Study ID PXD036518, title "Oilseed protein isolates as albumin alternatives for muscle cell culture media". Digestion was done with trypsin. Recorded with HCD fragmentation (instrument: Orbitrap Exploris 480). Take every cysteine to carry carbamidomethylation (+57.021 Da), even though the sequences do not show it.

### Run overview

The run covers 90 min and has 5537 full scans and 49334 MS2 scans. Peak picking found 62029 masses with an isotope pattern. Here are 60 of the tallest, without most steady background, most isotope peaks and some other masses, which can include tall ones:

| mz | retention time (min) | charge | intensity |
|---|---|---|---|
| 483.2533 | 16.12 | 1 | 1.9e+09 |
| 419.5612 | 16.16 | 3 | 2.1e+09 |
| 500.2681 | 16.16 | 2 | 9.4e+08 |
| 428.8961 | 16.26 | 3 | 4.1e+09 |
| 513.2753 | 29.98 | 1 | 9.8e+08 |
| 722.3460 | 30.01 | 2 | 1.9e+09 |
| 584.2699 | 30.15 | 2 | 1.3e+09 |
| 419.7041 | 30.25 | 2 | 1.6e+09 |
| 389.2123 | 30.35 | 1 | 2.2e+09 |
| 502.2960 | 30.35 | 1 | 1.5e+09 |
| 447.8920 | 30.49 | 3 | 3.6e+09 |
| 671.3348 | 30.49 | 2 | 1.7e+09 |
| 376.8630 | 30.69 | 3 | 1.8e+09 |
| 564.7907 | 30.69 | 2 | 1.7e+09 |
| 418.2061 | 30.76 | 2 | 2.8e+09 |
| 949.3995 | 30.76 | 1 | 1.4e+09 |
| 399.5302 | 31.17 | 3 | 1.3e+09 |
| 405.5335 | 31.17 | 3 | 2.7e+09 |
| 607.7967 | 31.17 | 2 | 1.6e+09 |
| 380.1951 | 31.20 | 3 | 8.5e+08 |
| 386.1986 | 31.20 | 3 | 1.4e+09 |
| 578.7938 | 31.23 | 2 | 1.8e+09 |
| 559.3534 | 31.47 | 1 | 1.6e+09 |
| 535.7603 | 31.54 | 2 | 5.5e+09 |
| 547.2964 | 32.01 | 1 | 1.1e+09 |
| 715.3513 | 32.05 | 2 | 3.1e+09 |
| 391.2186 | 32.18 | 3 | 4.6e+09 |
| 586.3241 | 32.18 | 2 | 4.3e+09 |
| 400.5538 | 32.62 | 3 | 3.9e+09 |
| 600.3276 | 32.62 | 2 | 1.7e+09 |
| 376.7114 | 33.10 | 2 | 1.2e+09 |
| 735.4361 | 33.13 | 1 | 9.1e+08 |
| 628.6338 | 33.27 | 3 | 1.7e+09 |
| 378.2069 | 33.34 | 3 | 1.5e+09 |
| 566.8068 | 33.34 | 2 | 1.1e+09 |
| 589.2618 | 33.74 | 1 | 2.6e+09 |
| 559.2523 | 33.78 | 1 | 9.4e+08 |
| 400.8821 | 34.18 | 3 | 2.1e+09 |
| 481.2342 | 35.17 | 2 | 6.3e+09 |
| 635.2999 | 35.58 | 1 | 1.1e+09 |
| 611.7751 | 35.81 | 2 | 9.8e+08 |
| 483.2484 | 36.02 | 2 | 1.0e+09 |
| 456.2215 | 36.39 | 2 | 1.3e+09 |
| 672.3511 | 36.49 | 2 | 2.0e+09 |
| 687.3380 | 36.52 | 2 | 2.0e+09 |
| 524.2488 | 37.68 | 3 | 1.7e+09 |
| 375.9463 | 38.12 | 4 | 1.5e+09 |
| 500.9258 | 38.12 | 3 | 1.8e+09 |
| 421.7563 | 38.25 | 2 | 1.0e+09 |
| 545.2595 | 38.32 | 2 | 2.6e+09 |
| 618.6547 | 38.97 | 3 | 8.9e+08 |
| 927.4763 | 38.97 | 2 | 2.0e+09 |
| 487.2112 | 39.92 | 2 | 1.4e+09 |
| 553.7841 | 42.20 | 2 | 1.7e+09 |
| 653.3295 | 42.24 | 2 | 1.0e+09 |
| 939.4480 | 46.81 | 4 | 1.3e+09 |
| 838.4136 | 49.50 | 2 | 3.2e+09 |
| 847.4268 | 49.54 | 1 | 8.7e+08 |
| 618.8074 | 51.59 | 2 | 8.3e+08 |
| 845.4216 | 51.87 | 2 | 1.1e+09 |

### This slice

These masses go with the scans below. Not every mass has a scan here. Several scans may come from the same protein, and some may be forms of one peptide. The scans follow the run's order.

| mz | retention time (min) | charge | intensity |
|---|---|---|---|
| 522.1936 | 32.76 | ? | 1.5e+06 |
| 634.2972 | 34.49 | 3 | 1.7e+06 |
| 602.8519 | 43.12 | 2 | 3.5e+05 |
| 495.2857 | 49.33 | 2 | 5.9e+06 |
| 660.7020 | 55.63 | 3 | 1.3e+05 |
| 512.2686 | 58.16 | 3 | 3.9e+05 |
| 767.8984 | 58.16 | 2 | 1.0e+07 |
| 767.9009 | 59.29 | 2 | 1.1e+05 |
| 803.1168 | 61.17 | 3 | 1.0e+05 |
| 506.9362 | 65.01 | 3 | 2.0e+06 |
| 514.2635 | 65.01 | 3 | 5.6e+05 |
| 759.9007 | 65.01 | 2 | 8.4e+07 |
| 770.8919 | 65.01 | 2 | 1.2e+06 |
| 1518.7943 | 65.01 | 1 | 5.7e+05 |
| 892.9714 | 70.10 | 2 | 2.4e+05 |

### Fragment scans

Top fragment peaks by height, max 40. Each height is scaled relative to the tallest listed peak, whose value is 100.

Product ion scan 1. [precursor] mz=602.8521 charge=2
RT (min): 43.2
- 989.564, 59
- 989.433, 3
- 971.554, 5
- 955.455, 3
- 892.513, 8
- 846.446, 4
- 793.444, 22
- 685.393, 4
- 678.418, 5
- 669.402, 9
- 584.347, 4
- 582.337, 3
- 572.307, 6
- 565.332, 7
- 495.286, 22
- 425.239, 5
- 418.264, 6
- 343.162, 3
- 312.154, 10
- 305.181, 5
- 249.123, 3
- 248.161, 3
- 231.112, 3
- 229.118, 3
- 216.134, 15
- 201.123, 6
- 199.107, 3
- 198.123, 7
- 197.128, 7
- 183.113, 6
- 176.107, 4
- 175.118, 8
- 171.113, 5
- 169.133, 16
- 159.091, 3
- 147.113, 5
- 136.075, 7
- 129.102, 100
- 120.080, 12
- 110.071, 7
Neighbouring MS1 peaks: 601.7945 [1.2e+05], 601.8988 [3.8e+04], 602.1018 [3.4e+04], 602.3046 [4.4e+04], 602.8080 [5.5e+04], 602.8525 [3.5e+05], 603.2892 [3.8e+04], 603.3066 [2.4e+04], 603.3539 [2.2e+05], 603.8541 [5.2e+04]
ID: SKPVDIFLGTK
Est. probability: 99%
Source protein: hypothetical protein (BnaC03g61870D, A0A078HF78)
Assignments:
147.113 y_1
248.161 y_2
305.181 y_3
418.264 y_4
565.332 y_5
678.418 y_6
793.444 y_7
892.513 y_8
989.564 y_9
495.286 y_9++
216.134 b_2
129.102 y_1-H2O
971.554 y_9-H2O
198.123 b_2-H2O
199.107 b_2-NH3
169.133 int PV-CO
171.113 int LG
197.128 int PV
201.123 int DI-CO
229.118 int DI
312.154 int PVD
425.239 int PVDI
572.307 int PVDIF
685.393 int PVDIFL
120.080 F immonium

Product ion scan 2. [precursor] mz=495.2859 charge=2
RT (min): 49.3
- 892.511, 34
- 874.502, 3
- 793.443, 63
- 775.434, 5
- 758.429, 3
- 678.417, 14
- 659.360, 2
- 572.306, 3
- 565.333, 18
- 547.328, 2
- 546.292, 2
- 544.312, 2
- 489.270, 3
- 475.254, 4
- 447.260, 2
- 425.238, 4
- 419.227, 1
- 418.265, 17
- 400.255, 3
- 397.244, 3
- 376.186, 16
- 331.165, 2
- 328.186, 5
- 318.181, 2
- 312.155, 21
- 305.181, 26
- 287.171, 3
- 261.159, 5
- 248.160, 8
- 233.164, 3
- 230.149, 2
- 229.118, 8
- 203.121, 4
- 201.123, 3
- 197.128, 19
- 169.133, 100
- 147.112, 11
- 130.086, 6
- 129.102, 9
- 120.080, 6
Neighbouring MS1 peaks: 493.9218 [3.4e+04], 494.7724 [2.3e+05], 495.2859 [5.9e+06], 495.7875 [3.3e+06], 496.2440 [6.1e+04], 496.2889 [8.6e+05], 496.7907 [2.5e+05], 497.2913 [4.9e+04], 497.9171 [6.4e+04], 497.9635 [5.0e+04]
Relative to scan 1, the neutral mass is about 215.13 Da lighter. Shared peaks include scan 1's y_1, y_2, y_3, y_4, y_5, y_6, y_7 and y_8.
ID: PVDIFLGTK
Est. probability: 99%
Source protein: hypothetical protein (BnaC03g61870D, A0A078HF78)
Assignments:
147.112 y_1
248.160 y_2
305.181 y_3
418.265 y_4
565.333 y_5
678.417 y_6
793.443 y_7
892.511 y_8
197.128 b_2
312.155 b_3
425.238 b_4
572.306 b_5
129.102 y_1-H2O
130.086 y_1-NH3
230.149 y_2-H2O
287.171 y_3-H2O
400.255 y_4-H2O
201.123 y_4-NH3++
547.328 y_5-H2O
775.434 y_7-H2O
874.502 y_8-H2O
169.133 a_2
397.244 a_4
544.312 a_5
229.118 int DI
233.164 int IF-CO
261.159 int IF
318.181 int FLG
328.186 int VDI
376.186 int DIF
419.227 int FLGT
475.254 int VDIF
489.270 int DIFL
120.080 F immonium

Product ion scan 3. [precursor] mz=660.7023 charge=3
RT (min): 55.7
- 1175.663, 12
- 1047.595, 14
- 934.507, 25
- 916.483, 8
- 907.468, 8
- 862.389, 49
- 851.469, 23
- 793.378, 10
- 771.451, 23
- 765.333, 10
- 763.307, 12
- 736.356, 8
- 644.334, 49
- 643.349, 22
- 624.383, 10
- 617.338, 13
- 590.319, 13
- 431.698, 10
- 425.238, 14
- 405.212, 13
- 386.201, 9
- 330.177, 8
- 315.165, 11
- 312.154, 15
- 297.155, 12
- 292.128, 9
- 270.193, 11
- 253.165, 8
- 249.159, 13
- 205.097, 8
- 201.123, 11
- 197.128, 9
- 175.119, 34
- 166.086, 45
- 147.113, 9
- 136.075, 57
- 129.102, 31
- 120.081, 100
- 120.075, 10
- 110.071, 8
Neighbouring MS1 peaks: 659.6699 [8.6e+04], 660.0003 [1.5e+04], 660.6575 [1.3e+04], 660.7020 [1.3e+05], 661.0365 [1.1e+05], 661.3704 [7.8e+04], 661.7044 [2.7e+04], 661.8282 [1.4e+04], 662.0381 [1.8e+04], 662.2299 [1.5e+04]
ID: LRPGTVFYLQSKPVDIF
Est. probability: 99%
Source protein: hypothetical protein (BnaC03g61870D, A0A078HF78)
Assignments:
166.086 y_1
590.319 y_5
270.193 b_2
624.383 b_6
771.451 b_7
934.507 b_8
1047.595 b_9
1175.663 b_10
851.469 b_15++
916.483 y_8-NH3
253.165 b_2-NH3
175.119 b_3-H2O++
197.128 int PV
201.123 int TV
312.154 int PVD
405.212 int YLQ
425.238 int PVDI
120.081 F immonium
136.075 Y immonium

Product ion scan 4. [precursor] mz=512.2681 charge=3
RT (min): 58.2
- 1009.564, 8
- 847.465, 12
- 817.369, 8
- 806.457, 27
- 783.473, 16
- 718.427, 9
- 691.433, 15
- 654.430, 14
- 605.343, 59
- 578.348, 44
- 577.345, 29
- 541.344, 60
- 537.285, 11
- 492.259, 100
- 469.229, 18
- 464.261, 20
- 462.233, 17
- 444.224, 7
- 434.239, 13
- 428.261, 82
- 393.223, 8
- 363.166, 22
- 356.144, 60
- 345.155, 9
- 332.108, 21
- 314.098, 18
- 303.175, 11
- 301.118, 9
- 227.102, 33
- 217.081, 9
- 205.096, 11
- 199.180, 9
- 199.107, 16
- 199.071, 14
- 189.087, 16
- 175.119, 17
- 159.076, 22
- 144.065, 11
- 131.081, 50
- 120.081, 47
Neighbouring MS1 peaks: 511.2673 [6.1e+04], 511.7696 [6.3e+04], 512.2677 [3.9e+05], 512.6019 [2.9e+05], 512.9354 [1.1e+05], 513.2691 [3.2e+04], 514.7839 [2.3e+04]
ID: SAFGVPEEIIGLM[Oxidation]R
Est. probability: 99%
Source protein: hypothetical protein (BnaC03g61870D, A0A078HF78)
Assignments:
175.119 y_1
492.259 y_4
605.343 y_5
303.175 y_5++
718.427 y_6
847.465 y_7
537.285 y_9++
159.076 b_2
363.166 b_4
462.233 b_5
817.369 b_8
428.261 y_4-CH4SO
541.344 y_5-CH4SO
654.430 y_6-CH4SO
783.473 y_7-CH4SO
1009.564 y_9-CH4SO
345.155 b_4-H2O
444.224 b_5-H2O
131.081 a_2
434.239 a_5
199.107 int PE-CO
205.096 int FG
227.102 int PE
356.144 int PEE
469.229 int PEEI
120.081 F immonium
Further peaks fit a co-eluting peptide: DTDILAAFR, charge 2, m/z 511.27; its peaks: b_2 217.081, b_3 332.108, y_3 393.223, y_4 464.261, y_5 577.345

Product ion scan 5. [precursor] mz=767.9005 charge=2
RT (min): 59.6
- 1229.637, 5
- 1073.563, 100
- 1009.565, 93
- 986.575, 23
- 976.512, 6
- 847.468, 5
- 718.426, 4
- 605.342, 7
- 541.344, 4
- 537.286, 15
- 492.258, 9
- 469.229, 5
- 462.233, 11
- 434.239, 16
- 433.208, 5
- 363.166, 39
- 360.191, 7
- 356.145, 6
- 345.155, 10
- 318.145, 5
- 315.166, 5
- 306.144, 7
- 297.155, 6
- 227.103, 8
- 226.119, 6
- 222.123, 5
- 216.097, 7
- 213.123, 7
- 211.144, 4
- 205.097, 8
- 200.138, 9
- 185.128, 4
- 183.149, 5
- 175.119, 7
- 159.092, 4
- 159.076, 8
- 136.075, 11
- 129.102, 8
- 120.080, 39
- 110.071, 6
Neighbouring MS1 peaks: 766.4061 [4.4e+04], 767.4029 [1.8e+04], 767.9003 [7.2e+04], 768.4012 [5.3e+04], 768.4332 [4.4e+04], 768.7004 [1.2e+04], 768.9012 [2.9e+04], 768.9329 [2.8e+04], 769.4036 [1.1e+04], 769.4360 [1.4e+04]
The same neutral mass as scan 4, at another charge. Shared peaks include scan 4's b_4, b_5, y_1, y_4, y_5, y_6, y_7 and y_9++.
ID: SAFGVPEEIIGLM[Oxidation]R
Est. probability: 99%
Source protein: hypothetical protein (BnaC03g61870D, A0A078HF78)
Assignments:
175.119 y_1
492.258 y_4
605.342 y_5
718.426 y_6
847.468 y_7
976.512 y_8
1073.563 y_9
537.286 y_9++
159.076 b_2
306.144 b_3
363.166 b_4
462.233 b_5
541.344 y_5-CH4SO
1009.565 y_9-CH4SO
345.155 b_4-H2O
434.239 a_5
205.097 int FG
227.103 int PE
318.145 int GLM[Oxidation]
356.145 int PEE
469.229 int PEEI
120.080 F immonium

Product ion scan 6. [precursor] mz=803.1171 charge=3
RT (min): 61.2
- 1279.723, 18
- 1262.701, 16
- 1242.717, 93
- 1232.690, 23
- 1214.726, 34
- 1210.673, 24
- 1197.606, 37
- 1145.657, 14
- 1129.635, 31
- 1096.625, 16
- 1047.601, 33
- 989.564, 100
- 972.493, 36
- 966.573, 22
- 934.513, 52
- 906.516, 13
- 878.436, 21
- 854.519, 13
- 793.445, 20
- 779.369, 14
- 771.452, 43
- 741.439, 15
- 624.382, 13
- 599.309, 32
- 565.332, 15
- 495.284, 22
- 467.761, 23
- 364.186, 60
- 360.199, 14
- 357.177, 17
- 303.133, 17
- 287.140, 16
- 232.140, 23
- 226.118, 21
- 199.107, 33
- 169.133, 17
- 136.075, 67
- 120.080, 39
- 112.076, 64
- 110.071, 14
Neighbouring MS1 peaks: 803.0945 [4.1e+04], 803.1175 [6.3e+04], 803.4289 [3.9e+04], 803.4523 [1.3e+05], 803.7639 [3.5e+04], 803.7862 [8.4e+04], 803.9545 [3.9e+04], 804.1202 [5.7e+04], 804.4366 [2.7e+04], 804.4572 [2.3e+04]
ID: LRPGTVFYLQSK[Formyl]PVDIFLGTK
Est. probability: 40%
Source protein: hypothetical protein (BnaC03g61870D, A0A078HF78), if the peptide is right
Assignments:
565.332 y_5
793.445 y_7
989.564 y_9
495.284 y_9++
1145.657 y_10
1232.690 y_11
624.382 b_6
771.452 b_7
934.513 b_8
467.761 b_8++
1047.601 b_9
1262.701 b_11
906.516 a_8
120.080 F immonium
136.075 Y immonium

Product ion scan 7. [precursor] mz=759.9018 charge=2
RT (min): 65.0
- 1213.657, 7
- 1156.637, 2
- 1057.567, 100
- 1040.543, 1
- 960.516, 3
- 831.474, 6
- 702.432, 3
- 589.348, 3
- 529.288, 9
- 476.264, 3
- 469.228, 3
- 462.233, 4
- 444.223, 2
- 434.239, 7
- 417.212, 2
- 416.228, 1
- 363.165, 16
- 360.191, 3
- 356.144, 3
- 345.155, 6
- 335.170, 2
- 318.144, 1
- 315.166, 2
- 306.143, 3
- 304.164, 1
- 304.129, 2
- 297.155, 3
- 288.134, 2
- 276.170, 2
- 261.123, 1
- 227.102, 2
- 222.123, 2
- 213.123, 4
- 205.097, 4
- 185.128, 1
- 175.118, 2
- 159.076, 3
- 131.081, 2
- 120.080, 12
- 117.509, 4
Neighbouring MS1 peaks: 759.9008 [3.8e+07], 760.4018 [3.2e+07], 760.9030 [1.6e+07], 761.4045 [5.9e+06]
Relative to scan 4, this peptide measures about 15.99 Da lighter. Recurring here: scan 4's b_2, b_4, b_5 and y_1. Shifted by that mass, divided by the ion's charge: that scan's y_4 to 476.264, y_5 to 589.348, y_6 to 702.432, y_7 to 831.474, y_9++ to 529.288.
ID: SAFGVPEEIIGLMR
Est. probability: 99%
Source protein: hypothetical protein (BnaC03g61870D, A0A078HF78)
Assignments:
175.118 y_1
476.264 y_4
589.348 y_5
702.432 y_6
831.474 y_7
960.516 y_8
1057.567 y_9
529.288 y_9++
1156.637 y_10
159.076 b_2
306.143 b_3
363.165 b_4
462.233 b_5
1040.543 y_9-NH3
288.134 b_3-H2O
345.155 b_4-H2O
444.223 b_5-H2O
131.081 a_2
335.170 a_4
434.239 a_5
205.097 int FG
227.102 int PE
304.164 int FGV
356.144 int PEE
469.228 int PEEI
120.080 F immonium

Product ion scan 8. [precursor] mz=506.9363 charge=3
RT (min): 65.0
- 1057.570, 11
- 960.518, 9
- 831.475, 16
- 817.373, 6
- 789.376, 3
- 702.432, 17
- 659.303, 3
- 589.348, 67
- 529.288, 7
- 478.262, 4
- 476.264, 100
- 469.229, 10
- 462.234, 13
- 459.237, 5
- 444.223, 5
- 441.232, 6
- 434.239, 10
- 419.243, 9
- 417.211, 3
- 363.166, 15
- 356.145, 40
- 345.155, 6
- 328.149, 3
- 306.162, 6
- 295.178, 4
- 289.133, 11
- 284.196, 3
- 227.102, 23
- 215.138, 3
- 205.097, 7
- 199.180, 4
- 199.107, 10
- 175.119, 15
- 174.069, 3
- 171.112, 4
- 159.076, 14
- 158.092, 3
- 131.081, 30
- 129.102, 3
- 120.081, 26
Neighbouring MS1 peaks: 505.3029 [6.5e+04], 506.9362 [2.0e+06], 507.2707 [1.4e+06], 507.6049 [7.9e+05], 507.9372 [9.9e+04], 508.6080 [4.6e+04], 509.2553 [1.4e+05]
The same neutral mass as scan 7, in a different charge state and at about the same time. Recurring here: that scan's y_1, y_4, y_5, y_6, y_7, y_8, y_9 and y_9++.
ID: SAFGVPEEIIGLMR
Est. probability: 99%
Source protein: hypothetical protein (BnaC03g61870D, A0A078HF78)
Assignments:
175.119 y_1
306.162 y_2
419.243 y_3
476.264 y_4
589.348 y_5
295.178 y_5++
702.432 y_6
831.475 y_7
960.518 y_8
1057.570 y_9
529.288 y_9++
159.076 b_2
363.166 b_4
462.234 b_5
817.373 b_8
158.092 y_1-NH3
289.133 y_2-NH3
459.237 y_4-NH3
345.155 b_4-H2O
444.223 b_5-H2O
131.081 a_2
434.239 a_5
789.376 a_8
171.112 int IG
199.107 int PE-CO
205.097 int FG
227.102 int PE
284.196 int IIG
356.145 int PEE
469.229 int PEEI
120.081 F immonium

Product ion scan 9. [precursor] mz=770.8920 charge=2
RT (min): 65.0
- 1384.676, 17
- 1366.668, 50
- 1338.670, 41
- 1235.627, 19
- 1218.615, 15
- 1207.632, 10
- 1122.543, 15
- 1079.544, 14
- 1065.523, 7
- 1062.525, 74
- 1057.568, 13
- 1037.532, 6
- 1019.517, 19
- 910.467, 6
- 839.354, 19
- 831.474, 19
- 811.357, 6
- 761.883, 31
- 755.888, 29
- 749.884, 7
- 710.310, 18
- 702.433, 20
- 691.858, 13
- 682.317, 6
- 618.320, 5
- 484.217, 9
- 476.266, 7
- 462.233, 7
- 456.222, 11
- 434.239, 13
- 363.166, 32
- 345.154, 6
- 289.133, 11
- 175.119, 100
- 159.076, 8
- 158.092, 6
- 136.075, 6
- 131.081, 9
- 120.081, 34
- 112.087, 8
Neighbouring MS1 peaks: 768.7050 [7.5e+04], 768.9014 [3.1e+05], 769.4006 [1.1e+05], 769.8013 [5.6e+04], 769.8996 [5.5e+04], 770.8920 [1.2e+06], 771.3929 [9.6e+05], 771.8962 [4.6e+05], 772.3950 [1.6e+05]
Compared with scan 7, this peptide measures about 21.98 Da heavier. Recurring here: scan 7's b_2, b_4, b_5, y_1, y_4, y_6 and y_7. Shifted by that mass: that scan's y_9 to 1079.544.
ID: SAFGVPEEIIGLMR and a sodium ion in place of a proton (+21.982 Da), position not fixed by the fragments
Est. probability: 90%
Source protein: hypothetical protein (BnaC03g61870D, A0A078HF78)
Assignments:
175.119 y_1
476.266 y_4
702.433 y_6
831.474 y_7
1079.544 y_9
618.320 y_11++
691.858 y_12++
159.076 b_2
363.166 b_4
462.233 b_5
710.310 b_7
839.354 b_8
1065.523 b_10
1122.543 b_11
1235.627 b_12
1366.668 b_13
158.092 y_1-NH3
289.133 y_2-NH3
1062.525 y_9-NH3
1218.615 y_11-NH3
345.154 b_4-H2O
131.081 a_2
434.239 a_5
682.317 a_7
811.357 a_8
1037.532 a_10
1207.632 a_12
1338.670 a_13
761.883 prec-H2O++
112.087 R-NH3 immonium
120.081 F immonium

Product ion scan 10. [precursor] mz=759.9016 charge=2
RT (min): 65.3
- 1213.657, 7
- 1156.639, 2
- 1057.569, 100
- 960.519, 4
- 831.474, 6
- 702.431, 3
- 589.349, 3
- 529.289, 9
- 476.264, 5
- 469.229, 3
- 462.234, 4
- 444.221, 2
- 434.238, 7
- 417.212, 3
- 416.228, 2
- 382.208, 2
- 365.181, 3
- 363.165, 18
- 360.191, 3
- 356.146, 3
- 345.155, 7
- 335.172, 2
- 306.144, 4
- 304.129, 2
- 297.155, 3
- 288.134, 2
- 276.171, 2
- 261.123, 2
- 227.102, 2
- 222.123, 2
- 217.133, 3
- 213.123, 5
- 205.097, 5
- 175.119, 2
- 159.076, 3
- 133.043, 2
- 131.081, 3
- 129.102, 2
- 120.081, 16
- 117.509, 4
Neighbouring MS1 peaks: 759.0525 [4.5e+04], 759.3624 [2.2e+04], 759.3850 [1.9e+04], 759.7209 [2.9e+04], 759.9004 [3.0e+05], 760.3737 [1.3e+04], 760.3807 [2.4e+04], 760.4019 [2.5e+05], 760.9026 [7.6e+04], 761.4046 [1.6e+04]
Same precursor as scan 7 and at about the same time. Recurring here: scan 7's y_4, y_5, y_6, y_7, y_8, y_9, y_9++ and y_10.
ID: SAFGVPEEIIGLMR
Est. probability: 99%
Source protein: hypothetical protein (BnaC03g61870D, A0A078HF78)
Assignments:
175.119 y_1
476.264 y_4
589.349 y_5
702.431 y_6
831.474 y_7
960.519 y_8
1057.569 y_9
529.289 y_9++
1156.639 y_10
159.076 b_2
306.144 b_3
363.165 b_4
462.234 b_5
288.134 b_3-H2O
345.155 b_4-H2O
444.221 b_5-H2O
131.081 a_2
335.172 a_4
434.238 a_5
205.097 int FG
227.102 int PE
356.146 int PEE
469.229 int PEEI
120.081 F immonium

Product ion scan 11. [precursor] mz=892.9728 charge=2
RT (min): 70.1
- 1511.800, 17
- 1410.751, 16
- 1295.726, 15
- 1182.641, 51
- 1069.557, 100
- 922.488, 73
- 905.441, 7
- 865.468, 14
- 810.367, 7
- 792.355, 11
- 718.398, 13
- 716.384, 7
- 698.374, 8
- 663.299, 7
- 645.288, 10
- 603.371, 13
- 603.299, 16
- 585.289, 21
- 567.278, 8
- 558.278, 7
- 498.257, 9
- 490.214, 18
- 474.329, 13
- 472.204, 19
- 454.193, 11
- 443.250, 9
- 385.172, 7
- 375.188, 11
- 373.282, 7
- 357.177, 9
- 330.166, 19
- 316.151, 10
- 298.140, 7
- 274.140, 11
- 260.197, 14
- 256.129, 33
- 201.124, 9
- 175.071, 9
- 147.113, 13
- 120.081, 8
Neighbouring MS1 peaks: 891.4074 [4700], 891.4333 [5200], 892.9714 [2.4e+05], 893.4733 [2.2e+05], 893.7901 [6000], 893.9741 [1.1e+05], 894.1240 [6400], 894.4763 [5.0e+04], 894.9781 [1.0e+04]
ID: SSVTDLLFGFDETILK
Est. probability: 99%
Source protein: hypothetical protein (BnaC03g61870D, A0A078HF78)
Assignments:
147.113 y_1
260.197 y_2
373.282 y_3
474.329 y_4
603.371 y_5
718.398 y_6
865.468 y_7
922.488 y_8
1069.557 y_9
1182.641 y_10
1295.726 y_11
1410.751 y_12
1511.800 y_13
175.071 b_2
274.140 b_3
375.188 b_4
490.214 b_5
603.299 b_6
716.384 b_7
256.129 b_3-H2O
357.177 b_4-H2O
472.204 b_5-H2O
585.289 b_6-H2O
698.374 b_7-H2O
201.124 int VT
298.140 int VTD-H2O
316.151 int VTD
330.166 int TDL
443.250 int TDLL
120.081 F immonium

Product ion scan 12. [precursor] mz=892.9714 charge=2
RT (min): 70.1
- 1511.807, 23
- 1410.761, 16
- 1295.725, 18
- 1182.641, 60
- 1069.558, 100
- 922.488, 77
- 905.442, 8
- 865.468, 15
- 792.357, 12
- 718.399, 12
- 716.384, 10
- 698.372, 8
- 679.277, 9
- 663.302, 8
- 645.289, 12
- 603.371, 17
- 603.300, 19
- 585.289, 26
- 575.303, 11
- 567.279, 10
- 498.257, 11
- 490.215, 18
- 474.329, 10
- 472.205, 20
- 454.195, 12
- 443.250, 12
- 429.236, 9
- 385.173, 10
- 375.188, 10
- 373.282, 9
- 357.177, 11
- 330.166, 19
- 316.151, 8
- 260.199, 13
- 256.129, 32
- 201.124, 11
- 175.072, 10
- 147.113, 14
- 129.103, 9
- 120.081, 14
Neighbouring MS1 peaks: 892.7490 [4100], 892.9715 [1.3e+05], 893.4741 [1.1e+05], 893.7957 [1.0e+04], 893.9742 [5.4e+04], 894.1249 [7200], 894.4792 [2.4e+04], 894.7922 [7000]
Same precursor as scan 11 and at about the same time. Shared peaks include that scan's y_6, y_7, y_8, y_9, y_10, y_11, y_12 and y_13.
ID: SSVTDLLFGFDETILK
Est. probability: 99%
Source protein: hypothetical protein (BnaC03g61870D, A0A078HF78)
Assignments:
147.113 y_1
260.199 y_2
373.282 y_3
474.329 y_4
603.371 y_5
718.399 y_6
865.468 y_7
922.488 y_8
1069.558 y_9
1182.641 y_10
1295.725 y_11
1410.761 y_12
1511.807 y_13
175.072 b_2
375.188 b_4
490.215 b_5
603.300 b_6
716.384 b_7
129.103 y_1-H2O
256.129 b_3-H2O
357.177 b_4-H2O
472.205 b_5-H2O
585.289 b_6-H2O
698.372 b_7-H2O
575.303 a_6
201.124 int VT
316.151 int VTD
330.166 int TDL
429.236 int VTDL
443.250 int TDLL
120.081 F immonium

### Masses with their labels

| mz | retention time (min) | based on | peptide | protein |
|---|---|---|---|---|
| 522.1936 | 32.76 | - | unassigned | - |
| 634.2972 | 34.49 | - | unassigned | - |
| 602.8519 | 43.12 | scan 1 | SKPVDIFLGTK | hypothetical protein (A0A078HF78) |
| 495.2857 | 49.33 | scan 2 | PVDIFLGTK | hypothetical protein (A0A078HF78) |
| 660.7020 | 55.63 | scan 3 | LRPGTVFYLQSKPVDIF | hypothetical protein (A0A078HF78) |
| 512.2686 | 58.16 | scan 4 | SAFGVPEEIIGLM[Oxidation]R | hypothetical protein (A0A078HF78) |
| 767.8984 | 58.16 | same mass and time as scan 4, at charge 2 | SAFGVPEEIIGLM[Oxidation]R | hypothetical protein (A0A078HF78) |
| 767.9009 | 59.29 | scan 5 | SAFGVPEEIIGLM[Oxidation]R | hypothetical protein (A0A078HF78) |
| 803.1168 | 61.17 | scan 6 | LRPGTVFYLQSK[Formyl]PVDIFLGTK (only a guess) | hypothetical protein (A0A078HF78), if the peptide is right |
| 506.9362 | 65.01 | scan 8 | SAFGVPEEIIGLMR | hypothetical protein (A0A078HF78) |
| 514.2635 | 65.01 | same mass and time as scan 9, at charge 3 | SAFGVPEEIIGLMR + a sodium ion in place of a proton (+21.982 Da) (site open) | hypothetical protein (A0A078HF78) |
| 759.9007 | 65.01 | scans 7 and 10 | SAFGVPEEIIGLMR | hypothetical protein (A0A078HF78) |
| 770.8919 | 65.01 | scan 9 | SAFGVPEEIIGLMR + a sodium ion in place of a proton (+21.982 Da) (site open) | hypothetical protein (A0A078HF78) |
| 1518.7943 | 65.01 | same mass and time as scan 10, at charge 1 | SAFGVPEEIIGLMR | hypothetical protein (A0A078HF78) |
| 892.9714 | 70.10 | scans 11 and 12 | SSVTDLLFGFDETILK | hypothetical protein (A0A078HF78) |

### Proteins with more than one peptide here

- Scans 1, 2, 3, 4, 5, 7, 8, 9, 10, 11 and 12: 5 peptides of hypothetical protein (BnaC03g61870D, A0A078HF78). These scans cover residues 143-163 and 186-215 of its 577 residues. Scan 6 may belong here too.